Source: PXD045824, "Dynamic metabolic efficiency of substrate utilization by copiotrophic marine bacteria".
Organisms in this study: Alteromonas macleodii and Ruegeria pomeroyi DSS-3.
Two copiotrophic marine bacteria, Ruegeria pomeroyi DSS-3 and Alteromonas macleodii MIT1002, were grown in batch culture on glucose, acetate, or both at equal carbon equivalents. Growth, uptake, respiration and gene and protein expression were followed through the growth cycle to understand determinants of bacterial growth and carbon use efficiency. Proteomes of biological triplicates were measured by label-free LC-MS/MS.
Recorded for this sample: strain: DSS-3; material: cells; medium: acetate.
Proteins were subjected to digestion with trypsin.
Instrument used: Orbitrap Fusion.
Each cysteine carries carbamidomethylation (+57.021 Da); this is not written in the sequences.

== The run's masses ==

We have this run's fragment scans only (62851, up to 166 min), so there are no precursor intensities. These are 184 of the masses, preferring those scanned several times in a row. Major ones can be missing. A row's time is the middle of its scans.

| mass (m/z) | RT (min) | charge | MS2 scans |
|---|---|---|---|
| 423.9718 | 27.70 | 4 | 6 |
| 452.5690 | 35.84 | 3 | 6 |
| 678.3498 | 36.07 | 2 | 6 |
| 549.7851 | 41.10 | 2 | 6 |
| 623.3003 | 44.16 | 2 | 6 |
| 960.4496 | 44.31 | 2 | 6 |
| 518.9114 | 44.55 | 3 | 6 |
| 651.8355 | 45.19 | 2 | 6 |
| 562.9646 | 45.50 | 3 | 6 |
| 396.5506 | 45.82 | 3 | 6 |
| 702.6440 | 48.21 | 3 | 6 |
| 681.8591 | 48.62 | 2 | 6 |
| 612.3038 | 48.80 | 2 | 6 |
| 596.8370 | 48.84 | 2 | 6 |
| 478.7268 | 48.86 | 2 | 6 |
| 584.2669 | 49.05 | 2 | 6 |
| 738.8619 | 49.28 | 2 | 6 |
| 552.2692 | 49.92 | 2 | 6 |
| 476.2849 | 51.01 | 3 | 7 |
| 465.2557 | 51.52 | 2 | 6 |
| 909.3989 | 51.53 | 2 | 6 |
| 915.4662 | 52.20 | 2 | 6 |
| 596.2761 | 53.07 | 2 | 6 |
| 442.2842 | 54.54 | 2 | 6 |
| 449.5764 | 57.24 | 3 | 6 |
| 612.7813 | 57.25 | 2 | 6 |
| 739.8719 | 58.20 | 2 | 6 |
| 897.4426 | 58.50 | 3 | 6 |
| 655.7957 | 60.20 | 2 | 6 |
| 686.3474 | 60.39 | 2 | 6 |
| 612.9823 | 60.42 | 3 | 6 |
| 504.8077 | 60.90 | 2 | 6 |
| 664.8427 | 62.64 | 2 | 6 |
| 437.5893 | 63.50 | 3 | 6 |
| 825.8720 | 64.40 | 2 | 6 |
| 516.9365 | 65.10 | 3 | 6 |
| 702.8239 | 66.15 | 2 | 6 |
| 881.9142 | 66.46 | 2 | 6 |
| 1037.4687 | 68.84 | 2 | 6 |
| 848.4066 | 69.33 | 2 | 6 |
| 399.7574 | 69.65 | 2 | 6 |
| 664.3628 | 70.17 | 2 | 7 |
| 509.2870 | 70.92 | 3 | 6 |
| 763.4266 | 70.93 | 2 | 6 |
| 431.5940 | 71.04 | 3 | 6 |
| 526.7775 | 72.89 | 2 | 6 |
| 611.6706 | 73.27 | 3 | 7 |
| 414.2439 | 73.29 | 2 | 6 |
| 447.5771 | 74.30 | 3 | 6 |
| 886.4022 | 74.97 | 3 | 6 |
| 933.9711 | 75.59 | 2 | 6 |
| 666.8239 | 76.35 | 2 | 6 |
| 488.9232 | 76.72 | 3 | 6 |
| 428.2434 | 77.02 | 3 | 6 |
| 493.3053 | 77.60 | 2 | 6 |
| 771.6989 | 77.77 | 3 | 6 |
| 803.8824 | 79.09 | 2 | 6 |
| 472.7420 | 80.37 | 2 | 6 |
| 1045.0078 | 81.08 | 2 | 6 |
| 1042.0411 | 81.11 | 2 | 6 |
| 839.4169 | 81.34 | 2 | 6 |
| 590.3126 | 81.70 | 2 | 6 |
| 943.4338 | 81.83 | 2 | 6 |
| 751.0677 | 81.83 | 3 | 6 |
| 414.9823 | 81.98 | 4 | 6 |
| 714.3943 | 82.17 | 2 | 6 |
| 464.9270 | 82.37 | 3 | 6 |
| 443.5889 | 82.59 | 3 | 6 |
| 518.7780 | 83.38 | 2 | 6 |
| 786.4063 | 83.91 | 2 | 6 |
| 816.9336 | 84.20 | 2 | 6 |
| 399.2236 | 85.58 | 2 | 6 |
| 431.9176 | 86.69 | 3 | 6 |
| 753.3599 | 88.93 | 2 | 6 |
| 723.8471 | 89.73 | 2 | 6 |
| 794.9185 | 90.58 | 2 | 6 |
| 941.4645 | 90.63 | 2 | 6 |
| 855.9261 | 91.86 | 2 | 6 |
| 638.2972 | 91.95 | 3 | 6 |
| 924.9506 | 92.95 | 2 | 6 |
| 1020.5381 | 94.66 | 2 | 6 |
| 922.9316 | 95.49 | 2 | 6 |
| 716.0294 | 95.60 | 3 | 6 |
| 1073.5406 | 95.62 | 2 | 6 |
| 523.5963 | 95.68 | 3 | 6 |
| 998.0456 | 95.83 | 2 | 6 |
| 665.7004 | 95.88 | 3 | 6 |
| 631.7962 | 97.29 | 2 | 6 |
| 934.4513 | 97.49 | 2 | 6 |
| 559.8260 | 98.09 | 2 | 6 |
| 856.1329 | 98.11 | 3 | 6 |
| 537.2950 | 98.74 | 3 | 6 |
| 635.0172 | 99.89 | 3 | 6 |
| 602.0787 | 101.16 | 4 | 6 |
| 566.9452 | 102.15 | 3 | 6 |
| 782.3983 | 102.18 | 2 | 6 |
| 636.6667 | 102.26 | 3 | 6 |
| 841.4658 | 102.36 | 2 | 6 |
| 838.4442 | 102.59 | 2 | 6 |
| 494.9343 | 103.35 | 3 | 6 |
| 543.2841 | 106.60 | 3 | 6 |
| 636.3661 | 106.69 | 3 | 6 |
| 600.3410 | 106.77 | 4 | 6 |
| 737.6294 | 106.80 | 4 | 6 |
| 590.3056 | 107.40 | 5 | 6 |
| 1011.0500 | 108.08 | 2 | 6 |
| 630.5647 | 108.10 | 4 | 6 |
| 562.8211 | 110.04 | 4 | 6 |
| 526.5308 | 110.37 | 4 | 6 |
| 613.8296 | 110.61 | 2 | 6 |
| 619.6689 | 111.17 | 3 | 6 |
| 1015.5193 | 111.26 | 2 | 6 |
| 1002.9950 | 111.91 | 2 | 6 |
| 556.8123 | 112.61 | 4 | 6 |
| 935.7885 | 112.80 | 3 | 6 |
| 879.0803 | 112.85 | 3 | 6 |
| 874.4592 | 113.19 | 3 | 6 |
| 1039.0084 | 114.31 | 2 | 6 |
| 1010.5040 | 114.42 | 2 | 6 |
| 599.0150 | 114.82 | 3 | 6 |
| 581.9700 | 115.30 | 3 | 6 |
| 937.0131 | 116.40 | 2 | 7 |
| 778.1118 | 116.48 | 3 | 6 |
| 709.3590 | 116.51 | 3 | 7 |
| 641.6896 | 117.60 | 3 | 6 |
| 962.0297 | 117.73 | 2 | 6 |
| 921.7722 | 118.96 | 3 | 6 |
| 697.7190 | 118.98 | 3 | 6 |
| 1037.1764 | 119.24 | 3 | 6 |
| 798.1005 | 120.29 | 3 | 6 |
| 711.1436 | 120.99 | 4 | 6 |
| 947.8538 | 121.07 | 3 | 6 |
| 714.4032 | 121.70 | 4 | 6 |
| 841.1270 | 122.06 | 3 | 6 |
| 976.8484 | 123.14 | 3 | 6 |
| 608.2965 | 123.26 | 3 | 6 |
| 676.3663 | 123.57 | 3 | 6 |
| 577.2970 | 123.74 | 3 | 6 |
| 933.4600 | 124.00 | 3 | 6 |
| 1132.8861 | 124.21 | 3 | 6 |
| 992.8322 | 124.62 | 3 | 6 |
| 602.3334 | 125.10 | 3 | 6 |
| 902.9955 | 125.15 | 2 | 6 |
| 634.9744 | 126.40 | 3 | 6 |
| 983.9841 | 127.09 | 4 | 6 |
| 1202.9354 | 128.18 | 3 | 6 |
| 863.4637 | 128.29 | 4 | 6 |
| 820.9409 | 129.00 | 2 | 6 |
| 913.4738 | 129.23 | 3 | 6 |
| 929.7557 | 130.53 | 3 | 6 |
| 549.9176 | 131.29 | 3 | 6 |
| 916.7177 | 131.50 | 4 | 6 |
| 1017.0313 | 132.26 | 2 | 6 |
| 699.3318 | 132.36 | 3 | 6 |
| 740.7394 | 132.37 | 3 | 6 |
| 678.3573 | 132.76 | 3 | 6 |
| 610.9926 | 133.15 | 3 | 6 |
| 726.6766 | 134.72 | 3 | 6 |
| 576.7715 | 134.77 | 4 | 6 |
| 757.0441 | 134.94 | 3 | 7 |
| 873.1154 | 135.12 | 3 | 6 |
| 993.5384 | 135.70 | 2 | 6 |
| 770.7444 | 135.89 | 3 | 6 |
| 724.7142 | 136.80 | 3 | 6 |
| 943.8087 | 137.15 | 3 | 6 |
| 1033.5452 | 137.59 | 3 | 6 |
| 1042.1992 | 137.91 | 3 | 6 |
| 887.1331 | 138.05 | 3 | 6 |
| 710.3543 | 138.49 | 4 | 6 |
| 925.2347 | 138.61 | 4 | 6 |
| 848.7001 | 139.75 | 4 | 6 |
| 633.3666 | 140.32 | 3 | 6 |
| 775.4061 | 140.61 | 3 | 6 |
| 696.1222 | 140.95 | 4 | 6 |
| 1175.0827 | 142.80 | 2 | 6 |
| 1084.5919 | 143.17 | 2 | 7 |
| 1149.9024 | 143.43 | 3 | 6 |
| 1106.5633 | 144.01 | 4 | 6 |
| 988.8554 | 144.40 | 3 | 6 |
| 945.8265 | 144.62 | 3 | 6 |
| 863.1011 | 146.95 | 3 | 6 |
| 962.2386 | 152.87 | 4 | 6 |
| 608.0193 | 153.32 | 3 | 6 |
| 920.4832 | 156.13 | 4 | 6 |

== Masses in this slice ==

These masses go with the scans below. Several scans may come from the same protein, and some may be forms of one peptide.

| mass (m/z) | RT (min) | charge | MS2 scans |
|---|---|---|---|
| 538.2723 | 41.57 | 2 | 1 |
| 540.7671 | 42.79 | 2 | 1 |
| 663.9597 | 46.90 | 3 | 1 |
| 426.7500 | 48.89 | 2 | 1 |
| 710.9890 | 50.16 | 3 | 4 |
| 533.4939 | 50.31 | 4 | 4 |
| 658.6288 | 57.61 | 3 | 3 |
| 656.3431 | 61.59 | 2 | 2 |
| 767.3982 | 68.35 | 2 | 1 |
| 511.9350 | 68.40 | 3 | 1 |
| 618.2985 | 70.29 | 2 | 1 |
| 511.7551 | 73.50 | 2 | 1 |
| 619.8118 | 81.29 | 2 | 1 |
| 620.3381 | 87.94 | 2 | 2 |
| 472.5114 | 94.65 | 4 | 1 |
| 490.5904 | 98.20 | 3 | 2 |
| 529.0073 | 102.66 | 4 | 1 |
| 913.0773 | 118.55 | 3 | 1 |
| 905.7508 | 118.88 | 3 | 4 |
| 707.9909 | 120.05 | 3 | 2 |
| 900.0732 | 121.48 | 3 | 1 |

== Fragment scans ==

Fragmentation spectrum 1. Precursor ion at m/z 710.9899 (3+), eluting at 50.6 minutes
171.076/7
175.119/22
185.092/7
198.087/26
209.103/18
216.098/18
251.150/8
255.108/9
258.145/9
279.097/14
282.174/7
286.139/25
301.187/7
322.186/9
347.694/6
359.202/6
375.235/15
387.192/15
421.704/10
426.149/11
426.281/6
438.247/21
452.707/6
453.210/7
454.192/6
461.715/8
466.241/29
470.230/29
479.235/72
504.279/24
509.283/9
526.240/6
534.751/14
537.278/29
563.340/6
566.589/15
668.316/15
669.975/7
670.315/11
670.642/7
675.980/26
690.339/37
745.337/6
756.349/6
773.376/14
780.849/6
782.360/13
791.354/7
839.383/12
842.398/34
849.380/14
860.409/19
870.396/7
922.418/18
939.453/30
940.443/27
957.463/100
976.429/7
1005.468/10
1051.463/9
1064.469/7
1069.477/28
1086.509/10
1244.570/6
Putative peptide: RGVLHMMN[Deamidated]NTGQSCNAPSR
Match probability: 0.45
Could also be: RGVLHMMNN[Deamidated]TGQSCNAPSR (prob. 0.20); RGVLHMMNNTGQSCNAPSR selected as M+1 (prob. 0.10)
Peak annotations (top candidate): 175.12 y1, 282.17 b5^2, 347.69 b6^2, 359.20 y3, 426.28 b4, 563.34 b5, 791.35 y7, 940.44 b8, 976.43 y9

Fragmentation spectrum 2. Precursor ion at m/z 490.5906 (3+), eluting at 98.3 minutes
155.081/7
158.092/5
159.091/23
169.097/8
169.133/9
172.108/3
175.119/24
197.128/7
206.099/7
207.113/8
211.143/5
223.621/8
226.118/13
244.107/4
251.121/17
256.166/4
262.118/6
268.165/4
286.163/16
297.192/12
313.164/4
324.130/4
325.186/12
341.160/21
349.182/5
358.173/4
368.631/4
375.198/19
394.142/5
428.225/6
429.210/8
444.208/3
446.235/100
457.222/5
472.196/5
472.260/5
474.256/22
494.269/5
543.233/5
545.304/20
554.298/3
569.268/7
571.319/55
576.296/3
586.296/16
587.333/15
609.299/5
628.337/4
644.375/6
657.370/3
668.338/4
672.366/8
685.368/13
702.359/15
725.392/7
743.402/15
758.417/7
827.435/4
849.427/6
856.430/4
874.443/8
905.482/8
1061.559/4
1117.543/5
Putative peptide: AALPGWMATPVAER
Match probability: 0.99
Could also be: none in contention
Peak annotations: 158.09 y1-NH3, 159.09 W immonium, 175.12 y1, 256.17 b3, 268.17 internal-LPG, 286.16 y5^2, 341.16 internal-PGW, 358.17 y3-NH3, 375.20 y3, 429.21 y8-NH3^2, 543.23 internal-PGWMA, 571.32 y5, 672.37 y6, 725.39 y7-H2O, 743.40 y7, 856.43 y8-H2O, 874.44 y8, 1117.54 y10
Probable co-eluting peptide: AGIPAGVFNVVPSSR/3 at m/z 490.94, with 349.18 y3, 446.24 y4, 545.30 y5, 644.38 y6, 758.42 y7, 827.44 b9, 905.48 y8

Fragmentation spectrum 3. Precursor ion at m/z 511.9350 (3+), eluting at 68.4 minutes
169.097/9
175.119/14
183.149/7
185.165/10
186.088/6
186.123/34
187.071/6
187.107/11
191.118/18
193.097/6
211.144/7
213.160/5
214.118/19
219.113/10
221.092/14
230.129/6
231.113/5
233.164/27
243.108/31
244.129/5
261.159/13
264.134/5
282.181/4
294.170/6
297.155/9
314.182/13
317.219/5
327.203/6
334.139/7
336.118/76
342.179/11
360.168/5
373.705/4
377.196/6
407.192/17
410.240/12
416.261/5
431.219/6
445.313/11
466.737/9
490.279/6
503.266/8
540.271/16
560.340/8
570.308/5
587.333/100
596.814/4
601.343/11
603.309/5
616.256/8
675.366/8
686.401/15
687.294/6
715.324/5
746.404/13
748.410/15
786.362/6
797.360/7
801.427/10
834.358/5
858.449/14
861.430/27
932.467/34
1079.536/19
Putative peptide: GANVIFADADDKAVK
Match probability: 0.99
Could also be: none in contention
Peak annotations: 243.11 b3, 314.18 a4, 317.22 y3, 327.20 internal-NVI, 334.14 internal-FAD, 342.18 b4, 373.71 y7^2, 431.22 y8^2, 445.31 y4, 466.74 y9^2, 540.27 y10^2, 560.34 y5, 596.81 y11^2, 675.37 y6, 746.40 y7, 861.43 y8, 932.47 y9, 1079.54 y10
Probable co-eluting peptide: YGDVPIMAR/2 at m/z 511.26, with 175.12 y1, 221.09 b2, 336.12 b3, 377.20 y3, 490.28 y4, 587.33 y5, 686.40 y6, 801.43 y7, 858.45 y8

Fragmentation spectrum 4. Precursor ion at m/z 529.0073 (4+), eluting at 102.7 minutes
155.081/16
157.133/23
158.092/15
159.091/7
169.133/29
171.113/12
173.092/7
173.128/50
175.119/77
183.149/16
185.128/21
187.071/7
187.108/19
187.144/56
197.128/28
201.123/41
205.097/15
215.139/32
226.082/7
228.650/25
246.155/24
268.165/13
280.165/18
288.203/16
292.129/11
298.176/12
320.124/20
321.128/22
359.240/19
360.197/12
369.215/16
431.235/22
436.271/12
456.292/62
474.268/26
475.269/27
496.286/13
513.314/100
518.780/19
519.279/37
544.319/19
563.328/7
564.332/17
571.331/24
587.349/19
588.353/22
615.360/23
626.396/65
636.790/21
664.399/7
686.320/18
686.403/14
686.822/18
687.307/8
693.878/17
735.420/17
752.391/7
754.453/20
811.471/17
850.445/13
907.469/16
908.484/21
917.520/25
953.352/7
Putative peptide: unassigned

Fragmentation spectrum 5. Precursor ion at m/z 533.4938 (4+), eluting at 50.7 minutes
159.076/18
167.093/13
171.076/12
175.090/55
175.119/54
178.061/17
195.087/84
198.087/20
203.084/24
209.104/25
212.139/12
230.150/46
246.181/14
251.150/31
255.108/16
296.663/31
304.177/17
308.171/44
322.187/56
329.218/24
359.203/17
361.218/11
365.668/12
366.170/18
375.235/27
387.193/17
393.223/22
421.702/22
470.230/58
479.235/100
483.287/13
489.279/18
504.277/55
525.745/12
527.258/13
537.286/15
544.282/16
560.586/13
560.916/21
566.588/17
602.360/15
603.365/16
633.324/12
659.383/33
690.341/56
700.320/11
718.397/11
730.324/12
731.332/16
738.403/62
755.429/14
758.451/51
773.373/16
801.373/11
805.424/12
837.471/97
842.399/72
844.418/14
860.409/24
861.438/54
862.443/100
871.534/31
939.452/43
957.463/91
Putative peptide: no peptide assigned

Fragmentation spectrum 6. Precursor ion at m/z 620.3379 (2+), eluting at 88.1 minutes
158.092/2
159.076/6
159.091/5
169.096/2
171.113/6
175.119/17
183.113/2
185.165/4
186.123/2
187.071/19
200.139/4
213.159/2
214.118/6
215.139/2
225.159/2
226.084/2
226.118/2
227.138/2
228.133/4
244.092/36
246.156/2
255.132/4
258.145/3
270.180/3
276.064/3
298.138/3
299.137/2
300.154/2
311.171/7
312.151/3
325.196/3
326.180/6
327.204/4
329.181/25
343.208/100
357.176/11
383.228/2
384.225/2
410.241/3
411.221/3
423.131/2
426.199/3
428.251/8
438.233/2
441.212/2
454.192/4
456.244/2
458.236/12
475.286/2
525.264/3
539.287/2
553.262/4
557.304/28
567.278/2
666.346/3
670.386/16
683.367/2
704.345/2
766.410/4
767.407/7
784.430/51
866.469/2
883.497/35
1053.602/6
Putative peptide: GEGLVNIVDPAR
Match probability: 0.99
Could also be: none in contention
Peak annotations: 158.09 y1-NH3, 159.08 a2, 169.10 internal-PA, 171.11 internal-GL, 175.12 y1, 185.17 internal-LV-CO, 186.12 internal-VN-CO, 187.07 b2, 200.14 internal-NI-CO, 213.16 internal-LV, 214.12 internal-VN, 226.08 b3-H2O, 228.13 internal-NI, 244.09 b3, 246.16 y2, 270.18 internal-GLV, 300.15 internal-EGL, 325.20 y3-H2O, 326.18 y3-NH3, 327.20 internal-LVN, 329.18 a4, 343.21 y3, 357.18 b4, 384.23 internal-GLVN, 428.25 a5, 438.23 b5-H2O, 441.21 y4-NH3, 456.24 b5, 458.24 y4, 539.29 y5-H2O, 553.26 b6-NH3, 557.30 y5, 666.35 b7-NH3, 670.39 y6, 683.37 b7, 767.41 y7-NH3, 784.43 y7, 866.47 y8-NH3, 883.50 y8, 1053.60 y10

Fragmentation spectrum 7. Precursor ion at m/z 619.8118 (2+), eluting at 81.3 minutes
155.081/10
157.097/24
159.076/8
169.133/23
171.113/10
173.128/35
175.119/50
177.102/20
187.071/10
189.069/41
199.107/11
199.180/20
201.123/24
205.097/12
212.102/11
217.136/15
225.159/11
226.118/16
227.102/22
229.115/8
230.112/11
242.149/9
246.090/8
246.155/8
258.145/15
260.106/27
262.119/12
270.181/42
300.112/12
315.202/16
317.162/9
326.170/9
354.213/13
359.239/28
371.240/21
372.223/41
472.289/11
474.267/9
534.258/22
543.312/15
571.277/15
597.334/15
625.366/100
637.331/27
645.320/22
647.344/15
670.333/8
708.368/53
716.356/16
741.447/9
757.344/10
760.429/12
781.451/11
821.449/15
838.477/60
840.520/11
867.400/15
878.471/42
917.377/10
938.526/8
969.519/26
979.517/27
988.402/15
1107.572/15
Putative peptide: MGATGLAYDIAR
Match probability: 0.99
Could also be: none in contention
Peak annotations: 175.12 y1, 189.07 b2, 212.10 internal-GAT-H2O, 230.11 internal-GAT, 242.15 internal-GLA, 246.16 y2, 260.11 b3, 359.24 y3, 474.27 y4, 637.33 y5, 708.37 y6, 821.45 y7, 878.47 y8, 979.52 y9, 1107.57 y11
Probable co-eluting peptide: GVLMGGVPGVGPAK/2 at m/z 619.85, with 157.10 b2, 270.18 b3, 315.20 y3, 372.22 y4, 625.37 y7, 781.45 y9, 838.48 y10, 969.52 y11

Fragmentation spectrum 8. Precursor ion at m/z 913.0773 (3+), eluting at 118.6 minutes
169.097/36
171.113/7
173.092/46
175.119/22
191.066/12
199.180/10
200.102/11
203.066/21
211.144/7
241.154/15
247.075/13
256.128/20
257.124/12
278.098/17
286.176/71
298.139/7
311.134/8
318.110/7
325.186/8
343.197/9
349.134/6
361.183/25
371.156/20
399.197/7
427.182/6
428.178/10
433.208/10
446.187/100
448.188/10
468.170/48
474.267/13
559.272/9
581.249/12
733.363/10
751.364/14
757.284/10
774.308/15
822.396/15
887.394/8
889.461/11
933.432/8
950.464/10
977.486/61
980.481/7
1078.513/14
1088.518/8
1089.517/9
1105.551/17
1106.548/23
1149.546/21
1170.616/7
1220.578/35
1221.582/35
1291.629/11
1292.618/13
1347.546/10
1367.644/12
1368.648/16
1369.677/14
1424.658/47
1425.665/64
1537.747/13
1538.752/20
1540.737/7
Putative peptide: none found

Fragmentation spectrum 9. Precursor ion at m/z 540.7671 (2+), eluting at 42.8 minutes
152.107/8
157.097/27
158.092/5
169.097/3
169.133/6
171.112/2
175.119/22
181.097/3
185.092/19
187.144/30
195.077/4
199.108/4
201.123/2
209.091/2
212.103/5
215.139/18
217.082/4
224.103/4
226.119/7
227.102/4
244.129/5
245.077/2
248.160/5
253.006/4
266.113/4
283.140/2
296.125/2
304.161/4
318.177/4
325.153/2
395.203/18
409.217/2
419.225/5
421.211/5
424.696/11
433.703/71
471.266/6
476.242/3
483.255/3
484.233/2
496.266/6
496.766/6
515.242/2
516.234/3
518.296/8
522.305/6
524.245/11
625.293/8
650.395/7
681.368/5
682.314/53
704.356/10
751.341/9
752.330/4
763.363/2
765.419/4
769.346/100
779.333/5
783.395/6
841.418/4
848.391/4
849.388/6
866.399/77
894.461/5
Putative peptide: LTPSGTEGYR
Match probability: 0.99
Could also be: none in contention
Peak annotations: 157.10 internal-PS-CO, 158.09 y1-NH3, 171.11 internal-TP-CO, 175.12 y1, 181.10 internal-TP-H2O, 185.09 internal-PS, 187.14 a2, 199.11 internal-TP, 215.14 b2, 395.20 y3, 424.70 y8-H2O^2, 433.70 y8^2, 524.25 y4, 625.29 y5, 682.31 y6, 751.34 y7-H2O, 769.35 y7, 848.39 y8-H2O, 866.40 y8

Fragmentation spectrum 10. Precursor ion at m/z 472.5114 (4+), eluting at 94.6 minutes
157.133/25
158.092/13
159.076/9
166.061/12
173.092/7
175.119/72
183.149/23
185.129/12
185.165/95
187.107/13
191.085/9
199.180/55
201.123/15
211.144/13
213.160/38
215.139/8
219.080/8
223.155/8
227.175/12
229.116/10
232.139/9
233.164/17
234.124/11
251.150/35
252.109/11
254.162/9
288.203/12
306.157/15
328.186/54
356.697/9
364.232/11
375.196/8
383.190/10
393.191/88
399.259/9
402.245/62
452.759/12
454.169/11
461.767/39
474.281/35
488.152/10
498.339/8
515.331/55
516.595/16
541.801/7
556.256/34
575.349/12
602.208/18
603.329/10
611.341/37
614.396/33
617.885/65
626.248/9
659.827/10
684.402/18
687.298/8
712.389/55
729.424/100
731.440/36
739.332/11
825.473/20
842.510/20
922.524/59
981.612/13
Putative peptide: IILHNSDTAPLTHWLR
Match probability: 0.99
Could also be: none in contention
Peak annotations: 158.09 y1-NH3, 175.12 y1, 199.18 a2, 227.18 b2, 288.20 y2, 356.70 y5^2, 364.23 internal-ILH, 452.76 y7-H2O^2, 454.17 internal-HNSD, 461.77 y7^2, 474.28 y3, 516.60 y13^3, 611.34 y4, 712.39 y5, 825.47 y6, 922.52 y7
Probable co-eluting peptide: VLDVLGIGR/2 at m/z 471.29, with 213.16 b2, 232.14 y2, 328.19 b3, 402.25 y4, 515.33 y5, 614.40 y6, 729.42 y7, 842.51 y8

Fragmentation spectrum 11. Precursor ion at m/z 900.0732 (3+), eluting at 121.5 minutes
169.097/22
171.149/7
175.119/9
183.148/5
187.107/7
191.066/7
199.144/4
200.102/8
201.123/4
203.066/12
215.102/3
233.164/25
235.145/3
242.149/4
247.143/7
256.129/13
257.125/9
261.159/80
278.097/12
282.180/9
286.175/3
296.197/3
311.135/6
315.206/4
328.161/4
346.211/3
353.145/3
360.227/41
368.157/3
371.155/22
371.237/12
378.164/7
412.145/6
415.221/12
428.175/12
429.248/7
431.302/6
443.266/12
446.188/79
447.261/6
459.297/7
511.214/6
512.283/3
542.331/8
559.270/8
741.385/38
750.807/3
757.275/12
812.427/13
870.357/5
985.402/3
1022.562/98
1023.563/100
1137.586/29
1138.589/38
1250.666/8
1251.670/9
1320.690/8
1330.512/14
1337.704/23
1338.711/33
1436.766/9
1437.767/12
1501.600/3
Putative peptide: MDAN[Ammonia-loss]GDAVLDSEEVAAAQQAGLLPASDG
Match probability: 0.35
Could also be: none in contention
Peak annotations: 191.07 y2, 278.10 y3, 428.18 y5-H2O, 446.19 y5, 559.27 y6, 757.28 b8, 870.36 b9, 985.40 b10, 1330.51 b13

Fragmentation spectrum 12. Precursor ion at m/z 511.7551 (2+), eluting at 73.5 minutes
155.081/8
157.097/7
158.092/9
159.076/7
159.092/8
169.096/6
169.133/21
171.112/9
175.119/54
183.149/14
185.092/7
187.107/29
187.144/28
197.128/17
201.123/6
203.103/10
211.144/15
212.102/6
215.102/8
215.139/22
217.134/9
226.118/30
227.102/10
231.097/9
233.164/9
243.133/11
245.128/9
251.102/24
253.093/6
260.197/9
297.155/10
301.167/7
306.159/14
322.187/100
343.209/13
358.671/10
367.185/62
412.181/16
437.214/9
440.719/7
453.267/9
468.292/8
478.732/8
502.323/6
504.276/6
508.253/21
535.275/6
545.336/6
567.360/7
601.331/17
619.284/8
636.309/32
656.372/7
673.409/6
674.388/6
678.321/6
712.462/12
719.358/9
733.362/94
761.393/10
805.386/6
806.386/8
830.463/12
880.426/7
Putative peptide: AAFPQADFR
Match probability: 0.99
Could also be: none in contention
Peak annotations: 158.09 y1-NH3, 175.12 y1, 217.13 internal-FP-CO, 226.12 internal-PQ, 245.13 internal-FP, 297.16 internal-PQA, 322.19 y2, 358.67 y6-NH3^2, 367.19 y6^2, 412.18 internal-PQAD, 437.21 y3, 440.72 y7^2, 508.25 y4, 619.28 y5-NH3, 636.31 y5, 733.36 y6, 880.43 y7

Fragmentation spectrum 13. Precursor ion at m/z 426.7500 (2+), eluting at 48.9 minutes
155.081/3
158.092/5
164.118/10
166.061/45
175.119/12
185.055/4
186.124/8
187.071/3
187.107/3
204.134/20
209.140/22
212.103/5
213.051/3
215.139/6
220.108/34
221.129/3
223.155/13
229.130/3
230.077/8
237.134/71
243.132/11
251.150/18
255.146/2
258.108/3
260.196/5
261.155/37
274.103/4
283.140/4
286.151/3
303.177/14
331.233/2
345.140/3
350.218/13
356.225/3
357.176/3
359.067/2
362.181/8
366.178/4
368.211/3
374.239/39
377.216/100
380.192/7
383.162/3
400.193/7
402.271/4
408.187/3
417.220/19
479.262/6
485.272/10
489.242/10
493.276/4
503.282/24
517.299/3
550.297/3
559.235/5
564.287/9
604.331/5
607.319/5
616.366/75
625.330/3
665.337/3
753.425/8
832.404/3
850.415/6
Putative peptide: VHLELGGK
Match probability: 0.99
Could also be: none in contention
Peak annotations: 186.12 y2-H2O, 187.11 y2-NH3, 204.13 y2, 209.14 a2, 215.14 internal-LE-CO, 223.16 internal-HL-CO, 237.13 b2, 243.13 internal-LE, 251.15 internal-HL, 261.16 y3, 350.22 b3, 357.18 internal-ELGG, 362.18 internal-HLE-H2O, 368.21 y7-H2O^2, 374.24 y4, 377.22 y7^2, 380.19 internal-HLE, 479.26 b4, 485.27 y5-H2O, 493.28 internal-HLEL, 503.28 y5, 616.37 y6, 753.43 y7
Probable co-eluting peptide: AKDEDLSDAALK/3 at m/z 425.89, with 260.20 y2, 331.23 y3, 402.27 y4, 517.30 y5, 559.24 b5, 604.33 y6

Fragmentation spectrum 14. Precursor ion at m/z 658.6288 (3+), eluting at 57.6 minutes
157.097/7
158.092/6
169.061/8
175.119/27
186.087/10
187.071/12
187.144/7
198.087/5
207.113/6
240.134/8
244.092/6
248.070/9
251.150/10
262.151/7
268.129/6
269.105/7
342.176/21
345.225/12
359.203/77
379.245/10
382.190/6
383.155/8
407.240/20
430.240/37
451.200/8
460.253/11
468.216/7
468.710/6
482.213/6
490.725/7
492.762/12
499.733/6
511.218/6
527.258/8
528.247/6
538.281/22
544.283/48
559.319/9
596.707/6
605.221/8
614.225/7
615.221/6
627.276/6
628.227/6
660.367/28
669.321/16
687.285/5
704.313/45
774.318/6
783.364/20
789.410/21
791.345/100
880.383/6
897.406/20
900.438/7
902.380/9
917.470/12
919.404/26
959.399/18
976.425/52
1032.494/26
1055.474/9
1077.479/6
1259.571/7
Putative peptide: GVLHMMNNTGQSCNAPSR
Match probability: 0.99
Could also be: none in contention
Peak annotations: 157.10 b2, 158.09 y1-NH3, 175.12 y1, 186.09 internal-GQ, 207.11 y4-NH3^2, 248.07 internal-SC, 251.15 internal-LH, 262.15 y2, 269.11 internal-HM, 342.18 y3-NH3, 359.20 y3, 379.25 a4, 382.19 internal-LHM, 407.24 b4, 430.24 y4, 451.20 y8-H2O^2, 490.73 b9-H2O^2, 499.73 b9^2, 527.26 y5-NH3, 538.28 b5, 544.28 y5, 627.28 b12-NH3^2, 669.32 b6, 687.29 y6-NH3, 704.31 y6, 774.32 y7-NH3, 783.36 b7, 791.35 y7, 880.38 b8-NH3, 897.41 b8, 902.38 y8-NH3, 919.40 y8, 959.40 y9-NH3, 976.43 y9, 1055.47 b10, 1077.48 y10

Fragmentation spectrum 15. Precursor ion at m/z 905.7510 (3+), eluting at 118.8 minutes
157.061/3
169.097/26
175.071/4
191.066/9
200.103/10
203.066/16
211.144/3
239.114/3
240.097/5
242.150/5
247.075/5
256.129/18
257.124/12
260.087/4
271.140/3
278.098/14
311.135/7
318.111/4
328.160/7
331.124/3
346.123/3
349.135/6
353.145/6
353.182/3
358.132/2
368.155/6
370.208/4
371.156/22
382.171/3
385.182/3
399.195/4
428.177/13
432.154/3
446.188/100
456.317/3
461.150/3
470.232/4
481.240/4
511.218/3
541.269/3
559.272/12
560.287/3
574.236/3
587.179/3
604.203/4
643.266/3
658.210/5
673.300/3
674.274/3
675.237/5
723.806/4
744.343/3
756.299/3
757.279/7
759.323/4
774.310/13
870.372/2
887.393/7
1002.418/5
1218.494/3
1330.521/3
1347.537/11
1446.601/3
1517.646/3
Putative peptide: MDANGDAVLDSEEVAAAQQAGLLPASDG
Match probability: 0.99
Could also be: none in contention
Peak annotations: 169.10 internal-PA, 175.07 internal-DS-CO, 191.07 y2, 200.10 internal-AQ, 203.07 internal-DS, 211.14 internal-LP, 242.15 internal-VAA, 247.08 b2, 256.13 internal-PAS, 257.12 internal-QQ, 260.09 y3-H2O, 271.14 internal-AAQ, 278.10 y3, 318.11 b3, 328.16 internal-AQQ, 331.12 y4-H2O, 346.12 internal-SEE, 349.14 y4, 370.21 internal-QAGL, 371.16 internal-PASD, 385.18 internal-QQAG, 399.20 internal-AAQQ, 428.18 y5-H2O, 432.15 b4, 446.19 y5, 461.15 internal-DSEE, 559.27 y6, 587.18 b6-NH3, 604.20 b6, 658.21 b7-NH3, 675.24 b7, 756.30 b8-H2O, 757.28 b8-NH3, 774.31 b8, 870.37 b9-NH3, 887.39 b9, 1002.42 b10, 1218.49 b12, 1330.52 b13-NH3, 1347.54 b13, 1446.60 b14, 1517.65 b15

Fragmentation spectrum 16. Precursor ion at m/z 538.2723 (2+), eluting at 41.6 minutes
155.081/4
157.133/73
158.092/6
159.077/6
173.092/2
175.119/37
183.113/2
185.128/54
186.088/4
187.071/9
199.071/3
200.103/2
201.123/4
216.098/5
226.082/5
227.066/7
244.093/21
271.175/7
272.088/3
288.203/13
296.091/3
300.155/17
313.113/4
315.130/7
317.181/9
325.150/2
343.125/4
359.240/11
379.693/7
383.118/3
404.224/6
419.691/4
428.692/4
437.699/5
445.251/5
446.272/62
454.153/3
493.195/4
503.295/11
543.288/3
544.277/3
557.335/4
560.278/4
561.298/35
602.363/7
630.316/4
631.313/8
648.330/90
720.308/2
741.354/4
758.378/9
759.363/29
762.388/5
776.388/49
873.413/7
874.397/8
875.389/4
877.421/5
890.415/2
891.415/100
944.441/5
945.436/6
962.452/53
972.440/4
Putative peptide: LADQSDSALR
Match probability: 0.99
Could also be: none in contention
Peak annotations: 157.13 a2, 158.09 y1-NH3, 159.08 internal-SA, 175.12 y1, 185.13 b2, 187.07 internal-AD, 216.10 internal-QS, 244.09 internal-DQ, 271.18 y2-NH3, 288.20 y2, 300.16 b3, 359.24 y3, 379.69 y7-H2O^2, 437.70 y8-NH3^2, 446.27 y4, 543.29 y5-H2O, 544.28 y5-NH3, 561.30 y5, 630.32 y6-H2O, 648.33 y6, 758.38 y7-H2O, 759.36 y7-NH3, 776.39 y7, 873.41 y8-H2O, 874.40 y8-NH3, 891.42 y8, 944.44 y9-H2O, 945.44 y9-H2O+i, 962.45 y9
Probable co-eluting peptide: AGADCVVTGAR/2 at m/z 538.76, with 200.10 b3, 315.13 b4, 404.22 y4, 503.30 y5, 602.36 y6, 762.39 y7, 877.42 y8

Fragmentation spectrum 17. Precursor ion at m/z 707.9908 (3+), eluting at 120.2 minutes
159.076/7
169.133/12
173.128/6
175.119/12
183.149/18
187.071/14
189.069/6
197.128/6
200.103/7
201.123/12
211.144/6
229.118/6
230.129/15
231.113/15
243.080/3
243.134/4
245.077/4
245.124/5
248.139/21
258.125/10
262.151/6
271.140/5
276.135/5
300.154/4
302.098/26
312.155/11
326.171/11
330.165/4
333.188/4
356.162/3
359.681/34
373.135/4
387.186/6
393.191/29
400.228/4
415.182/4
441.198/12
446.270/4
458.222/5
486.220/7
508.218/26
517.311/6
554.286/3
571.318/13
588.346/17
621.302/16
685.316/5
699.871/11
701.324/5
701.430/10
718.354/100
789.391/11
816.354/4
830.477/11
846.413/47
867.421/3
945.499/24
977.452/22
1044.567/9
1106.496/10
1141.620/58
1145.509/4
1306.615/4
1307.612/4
Putative peptide: GEDLAQAMSLEMGAPIDMSR
Match probability: 0.99
Could also be: none in contention
Peak annotations: 159.08 a2, 173.13 internal-SL-CO, 175.12 y1, 183.15 internal-PI-CO, 187.07 b2, 189.07 internal-MG, 200.10 internal-AQ, 201.12 internal-SL, 211.14 internal-PI, 229.12 internal-DL, 243.13 internal-LE, 245.08 internal-ED, 245.12 y2-NH3, 262.15 y2, 271.14 internal-AQA, 300.15 internal-DLA, 302.10 b3, 312.16 internal-SLE-H2O, 326.17 internal-PID, 330.17 internal-SLE, 359.68 y6^2, 387.19 a4, 393.19 y3, 415.18 b4, 458.22 a5, 486.22 b5, 508.22 y4, 621.30 y5, 685.32 b7, 701.32 y6-NH3, 718.35 y6, 789.39 y7, 816.35 b8, 846.41 y8, 977.45 y9, 1106.50 y10, 1145.51 b11, 1306.62 y12, 1307.61 y12+i
Probable co-eluting peptide: QFPVDEIAALASR/2 at m/z 708.88, with 276.14 b2, 333.19 y3, 446.27 y4, 517.31 y5, 588.35 y6, 701.43 y7, 830.48 y8, 945.50 y9, 1044.57 y10, 1141.62 y11

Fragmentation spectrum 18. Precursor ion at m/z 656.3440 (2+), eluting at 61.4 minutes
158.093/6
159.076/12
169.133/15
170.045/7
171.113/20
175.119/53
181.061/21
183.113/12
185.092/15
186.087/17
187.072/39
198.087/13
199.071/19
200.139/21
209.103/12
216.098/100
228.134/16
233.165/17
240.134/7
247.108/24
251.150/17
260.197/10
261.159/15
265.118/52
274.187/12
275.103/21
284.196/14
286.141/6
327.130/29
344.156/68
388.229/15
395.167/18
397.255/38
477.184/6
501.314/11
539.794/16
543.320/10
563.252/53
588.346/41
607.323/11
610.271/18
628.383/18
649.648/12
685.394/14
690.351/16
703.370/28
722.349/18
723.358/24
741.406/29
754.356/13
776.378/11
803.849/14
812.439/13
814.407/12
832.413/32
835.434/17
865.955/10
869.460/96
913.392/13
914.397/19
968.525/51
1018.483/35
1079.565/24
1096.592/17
Putative peptide: SQQVGAGTWHLK
Match probability: 0.99
Could also be: none in contention
Peak annotations: 186.09 internal-GAG, 198.09 b2-H2O, 199.07 b2-NH3, 216.10 b2, 228.13 internal-VGA, 260.20 y2, 327.13 b3-NH3, 344.16 b3, 397.26 y3, 539.79 y10-H2O^2, 741.41 y6, 812.44 y7, 869.46 y8, 968.53 y9, 1079.57 y10-NH3, 1096.59 y10
Probable co-eluting peptide: EYGEEDSLNVR/2 at m/z 655.79, with 175.12 y1, 274.19 y2, 388.23 y3, 501.31 y4, 588.35 y5, 703.37 y6, 832.41 y7, 1018.48 y9

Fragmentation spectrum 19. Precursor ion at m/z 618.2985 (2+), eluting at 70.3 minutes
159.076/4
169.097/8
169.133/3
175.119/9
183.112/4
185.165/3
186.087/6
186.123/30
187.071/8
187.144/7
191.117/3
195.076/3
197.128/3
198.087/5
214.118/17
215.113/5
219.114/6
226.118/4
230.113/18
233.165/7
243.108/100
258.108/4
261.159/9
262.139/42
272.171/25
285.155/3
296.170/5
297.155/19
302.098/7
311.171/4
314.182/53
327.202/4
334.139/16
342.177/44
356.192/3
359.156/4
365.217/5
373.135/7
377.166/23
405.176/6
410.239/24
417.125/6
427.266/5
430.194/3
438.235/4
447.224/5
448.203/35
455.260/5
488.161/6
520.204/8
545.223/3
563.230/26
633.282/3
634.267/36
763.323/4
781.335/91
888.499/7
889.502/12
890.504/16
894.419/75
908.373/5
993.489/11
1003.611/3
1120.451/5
Relative to scan 3, this peptide measures about 298.20 Da lighter. Recurring here: scan 3's b3 and b4. Moved by the same mass: scan 3's y5 to 262.14 (y2 here), y6 to 377.17 (y3 here), y7 to 448.20 (y4 here), y8 to 563.23 (y5 here), y9 to 634.27 (y6 here).
Putative peptide: GANVIFADADDK
Match probability: 0.99
Could also be: none in contention
Peak annotations: 159.08 internal-AD-CO, 186.09 internal-AN, 186.12 internal-NV-CO, 187.07 internal-AD, 191.12 internal-FA-CO, 214.12 internal-NV, 215.11 a3, 219.11 internal-FA, 233.17 internal-IF-CO, 243.11 b3, 258.11 internal-ADA, 261.16 internal-IF, 262.14 y2, 285.16 internal-ANV, 302.10 internal-DAD, 314.18 a4, 327.20 internal-NVI, 334.14 internal-FAD, 342.18 b4, 359.16 y3-H2O, 373.14 internal-ADAD, 377.17 y3, 405.18 internal-FADA, 417.13 internal-DADD, 427.27 a5, 430.19 y4-H2O, 438.24 b5-NH3, 447.22 internal-IFAD, 448.20 y4, 455.26 b5, 545.22 y5-H2O, 563.23 y5, 634.27 y6, 763.32 y7-H2O, 781.34 y7, 894.42 y8, 993.49 y9

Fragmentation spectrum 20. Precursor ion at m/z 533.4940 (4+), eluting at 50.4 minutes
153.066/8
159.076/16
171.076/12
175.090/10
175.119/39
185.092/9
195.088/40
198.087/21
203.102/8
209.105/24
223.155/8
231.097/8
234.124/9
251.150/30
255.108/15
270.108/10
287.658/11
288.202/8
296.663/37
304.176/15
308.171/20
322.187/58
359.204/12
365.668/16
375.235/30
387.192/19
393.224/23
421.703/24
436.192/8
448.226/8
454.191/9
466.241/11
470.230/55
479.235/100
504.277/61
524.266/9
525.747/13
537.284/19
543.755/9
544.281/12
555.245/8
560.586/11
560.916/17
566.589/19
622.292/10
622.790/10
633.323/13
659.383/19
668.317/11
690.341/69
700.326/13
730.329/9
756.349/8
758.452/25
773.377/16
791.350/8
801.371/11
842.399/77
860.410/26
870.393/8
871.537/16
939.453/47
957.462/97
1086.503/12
Putative peptide: unknown

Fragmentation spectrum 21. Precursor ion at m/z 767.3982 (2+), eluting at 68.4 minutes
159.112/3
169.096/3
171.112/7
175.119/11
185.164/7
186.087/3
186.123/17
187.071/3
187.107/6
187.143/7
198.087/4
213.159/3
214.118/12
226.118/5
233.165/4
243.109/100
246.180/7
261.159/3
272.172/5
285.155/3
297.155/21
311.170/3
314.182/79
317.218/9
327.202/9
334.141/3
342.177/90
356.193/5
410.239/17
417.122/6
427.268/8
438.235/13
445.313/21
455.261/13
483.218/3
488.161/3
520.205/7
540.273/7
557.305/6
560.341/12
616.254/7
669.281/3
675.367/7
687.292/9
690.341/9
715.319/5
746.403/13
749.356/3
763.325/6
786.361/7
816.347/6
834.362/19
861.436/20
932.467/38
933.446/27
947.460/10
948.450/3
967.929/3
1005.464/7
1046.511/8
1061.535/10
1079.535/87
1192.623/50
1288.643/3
Same neutral mass as scan 3, at another charge and at about the same time. The peaks in common include scan 3's y4, y5, y6, y7, y8, y9, y10 and y10^2.
Putative peptide: GANVIFADADDKAVK
Match probability: 0.99
Could also be: none in contention
Peak annotations: 171.11 internal-AV, 185.16 internal-VI-CO, 186.09 internal-AN, 186.12 internal-NV-CO, 187.07 internal-AD, 213.16 internal-VI, 214.12 internal-NV, 233.17 internal-IF-CO, 243.11 b3, 246.18 y2, 261.16 internal-IF, 285.16 internal-ANV, 314.18 a4, 317.22 y3, 327.20 internal-NVI, 334.14 internal-FAD, 342.18 b4, 417.12 internal-DADD, 427.27 a5, 438.24 b5-NH3, 445.31 y4, 455.26 b5, 540.27 y10^2, 560.34 y5, 675.37 y6, 746.40 y7, 861.44 y8, 932.47 y9, 1061.54 y10-H2O, 1079.54 y10, 1192.62 y11

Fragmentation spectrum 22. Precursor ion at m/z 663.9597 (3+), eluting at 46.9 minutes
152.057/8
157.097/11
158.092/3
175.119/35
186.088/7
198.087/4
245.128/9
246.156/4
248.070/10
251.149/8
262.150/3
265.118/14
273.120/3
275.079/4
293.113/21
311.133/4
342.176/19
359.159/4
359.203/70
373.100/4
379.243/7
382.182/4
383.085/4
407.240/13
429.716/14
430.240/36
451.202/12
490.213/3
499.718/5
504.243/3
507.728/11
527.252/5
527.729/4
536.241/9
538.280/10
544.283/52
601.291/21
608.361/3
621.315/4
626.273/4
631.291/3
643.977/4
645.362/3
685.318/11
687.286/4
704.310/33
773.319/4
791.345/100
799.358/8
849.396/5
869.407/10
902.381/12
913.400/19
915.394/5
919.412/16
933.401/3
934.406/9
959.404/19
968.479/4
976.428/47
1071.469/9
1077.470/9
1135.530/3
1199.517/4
Compared with scan 14, this peptide measures about 15.99 Da heavier. Shared peaks include that scan's y3, y4, y5, y6, y7, y8, y9 and y10. Shifted by that mass, divided by the ion's charge: scan 14's b6 to 685.32, b7 to 799.36, b8 to 913.40, b9^2 to 507.73, b10 to 1071.47.
Putative peptide: GVLHMM[Oxidation]NNTGQSCNAPSR
Match probability: 0.95
Could also be: none in contention
Peak annotations: 157.10 b2, 158.09 y1-NH3, 175.12 y1, 186.09 internal-GQ, 248.07 internal-SC, 251.15 internal-LH, 262.15 y2, 273.12 internal-NTG, 275.08 internal-CN, 342.18 y3-NH3, 359.20 y3, 379.24 a4, 407.24 b4, 430.24 y4, 451.20 y8-H2O^2, 507.73 b9^2, 527.25 y5-NH3, 527.73 b10-NH3^2, 536.24 b10^2, 538.28 b5, 544.28 y5, 621.32 b6-CH4SO, 685.32 b6, 687.29 y6-NH3, 704.31 y6, 791.35 y7, 799.36 b7, 902.38 y8-NH3, 913.40 b8, 919.41 y8, 959.40 y9-NH3, 976.43 y9, 1071.47 b10, 1077.47 y10, 1135.53 b11-CH4SO, 1199.52 b11

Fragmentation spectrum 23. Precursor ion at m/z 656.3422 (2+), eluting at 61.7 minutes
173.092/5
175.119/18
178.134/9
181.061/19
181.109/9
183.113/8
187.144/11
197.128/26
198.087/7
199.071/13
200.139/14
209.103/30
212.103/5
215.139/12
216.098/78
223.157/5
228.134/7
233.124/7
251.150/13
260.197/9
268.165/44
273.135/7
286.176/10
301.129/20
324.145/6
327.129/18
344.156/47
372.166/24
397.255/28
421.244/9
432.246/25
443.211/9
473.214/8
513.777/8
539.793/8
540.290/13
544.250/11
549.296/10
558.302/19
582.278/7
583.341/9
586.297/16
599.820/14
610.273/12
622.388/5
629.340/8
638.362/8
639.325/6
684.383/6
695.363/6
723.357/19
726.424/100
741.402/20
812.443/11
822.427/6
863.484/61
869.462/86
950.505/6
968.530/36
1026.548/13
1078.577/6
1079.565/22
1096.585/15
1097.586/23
Same precursor as scan 18 and at about the same time. Shared peaks include scan 18's b3, y2, y3, y6, y7, y8, y9 and y10.
Putative peptide: SQQVGAGTWHLK
Match probability: 0.99
Could also be: none in contention
Peak annotations: 198.09 b2-H2O, 199.07 b2-NH3, 216.10 b2, 228.13 internal-VGA, 260.20 y2, 327.13 b3-NH3, 344.16 b3, 397.26 y3, 539.79 y10-H2O^2, 540.29 y10-NH3^2, 684.38 y5, 741.40 y6, 812.44 y7, 869.46 y8, 968.53 y9, 1078.58 y10-H2O, 1079.57 y10-NH3, 1096.59 y10

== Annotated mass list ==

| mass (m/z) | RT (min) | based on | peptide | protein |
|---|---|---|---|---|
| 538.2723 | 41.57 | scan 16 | LADQSDSALR | NAD(FAD)-utilizing dehydrogenase (Q5LU70) |
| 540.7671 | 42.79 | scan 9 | LTPSGTEGYR | NAD(FAD)-utilizing dehydrogenase (Q5LU70) |
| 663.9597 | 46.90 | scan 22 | GVLHMM[Oxidation]NNTGQSCNAPSR | Aldehyde dehydrogenase family protein (Q5LN30) |
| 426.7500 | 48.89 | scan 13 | VHLELGGK | Aldehyde dehydrogenase family protein (Q5LN30) |
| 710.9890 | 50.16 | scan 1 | RGVLHMMN[Deamidated]NTGQSCNAPSR (only a guess) | Aldehyde dehydrogenase family protein (Q5LN30), if the peptide is right |
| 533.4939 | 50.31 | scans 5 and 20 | unlabelled | - |
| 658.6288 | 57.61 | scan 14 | GVLHMMNNTGQSCNAPSR | Aldehyde dehydrogenase family protein (Q5LN30) |
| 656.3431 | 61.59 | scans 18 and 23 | SQQVGAGTWHLK | Aldehyde dehydrogenase family protein (Q5LN30) |
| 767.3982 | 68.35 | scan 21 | GANVIFADADDKAVK | Aldehyde dehydrogenase family protein (Q5LN30) |
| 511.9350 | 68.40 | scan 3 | GANVIFADADDKAVK | Aldehyde dehydrogenase family protein (Q5LN30) |
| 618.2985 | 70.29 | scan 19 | GANVIFADADDK | Aldehyde dehydrogenase family protein (Q5LN30) |
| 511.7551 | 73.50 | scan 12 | AAFPQADFR | D-isomer specific 2-hydroxyacid dehydrogenase family protein (Q5LSR6) |
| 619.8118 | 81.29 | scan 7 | MGATGLAYDIAR | NAD(FAD)-utilizing dehydrogenase (Q5LU70) |
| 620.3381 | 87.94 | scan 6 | GEGLVNIVDPAR | D-isomer specific 2-hydroxyacid dehydrogenase family protein (Q5LSR6) |
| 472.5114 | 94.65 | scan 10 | IILHNSDTAPLTHWLR | D-isomer specific 2-hydroxyacid dehydrogenase family protein (Q5LSR6) |
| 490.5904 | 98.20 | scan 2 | AALPGWMATPVAER | Aldehyde dehydrogenase family protein (Q5LN30) |
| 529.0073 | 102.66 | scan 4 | unlabelled | - |
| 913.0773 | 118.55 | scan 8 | unlabelled | - |
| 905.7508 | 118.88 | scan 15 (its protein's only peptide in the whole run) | MDANGDAVLDSEEVAAAQQAGLLPASDG | EF-hand domain-containing protein (Q5LRJ2) (rests on one peptide) |
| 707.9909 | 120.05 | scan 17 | GEDLAQAMSLEMGAPIDMSR | Aldehyde dehydrogenase family protein (Q5LN30) |
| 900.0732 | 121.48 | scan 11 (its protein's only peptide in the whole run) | MDAN[Ammonia-loss]GDAVLDSEEVAAAQQAGLLPASDG (only a guess) | EF-hand domain-containing protein (Q5LRJ2), if the peptide is right (rests on one peptide) |

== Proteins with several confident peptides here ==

- Scans 2, 3, 13, 14, 17, 18, 19, 21, 22 and 23: 7 peptides of Aldehyde dehydrogenase family protein (SPO3382, Q5LN30). These scans cover residues 53-66, 81-112, 246-268 and 270-287 of its 479 residues. Scan 1 may belong here too.
- Scans 6, 10 and 12: 3 peptides of D-isomer specific 2-hydroxyacid dehydrogenase family protein (SPO1700, Q5LSR6). These scans cover residues 7-31 and 309-320 of its 322 residues.
- Scans 7, 9 and 16: 3 peptides of NAD(FAD)-utilizing dehydrogenase (SPO1188, Q5LU70). These scans cover residues 179-190, 313-322 and 333-342 of its 406 residues.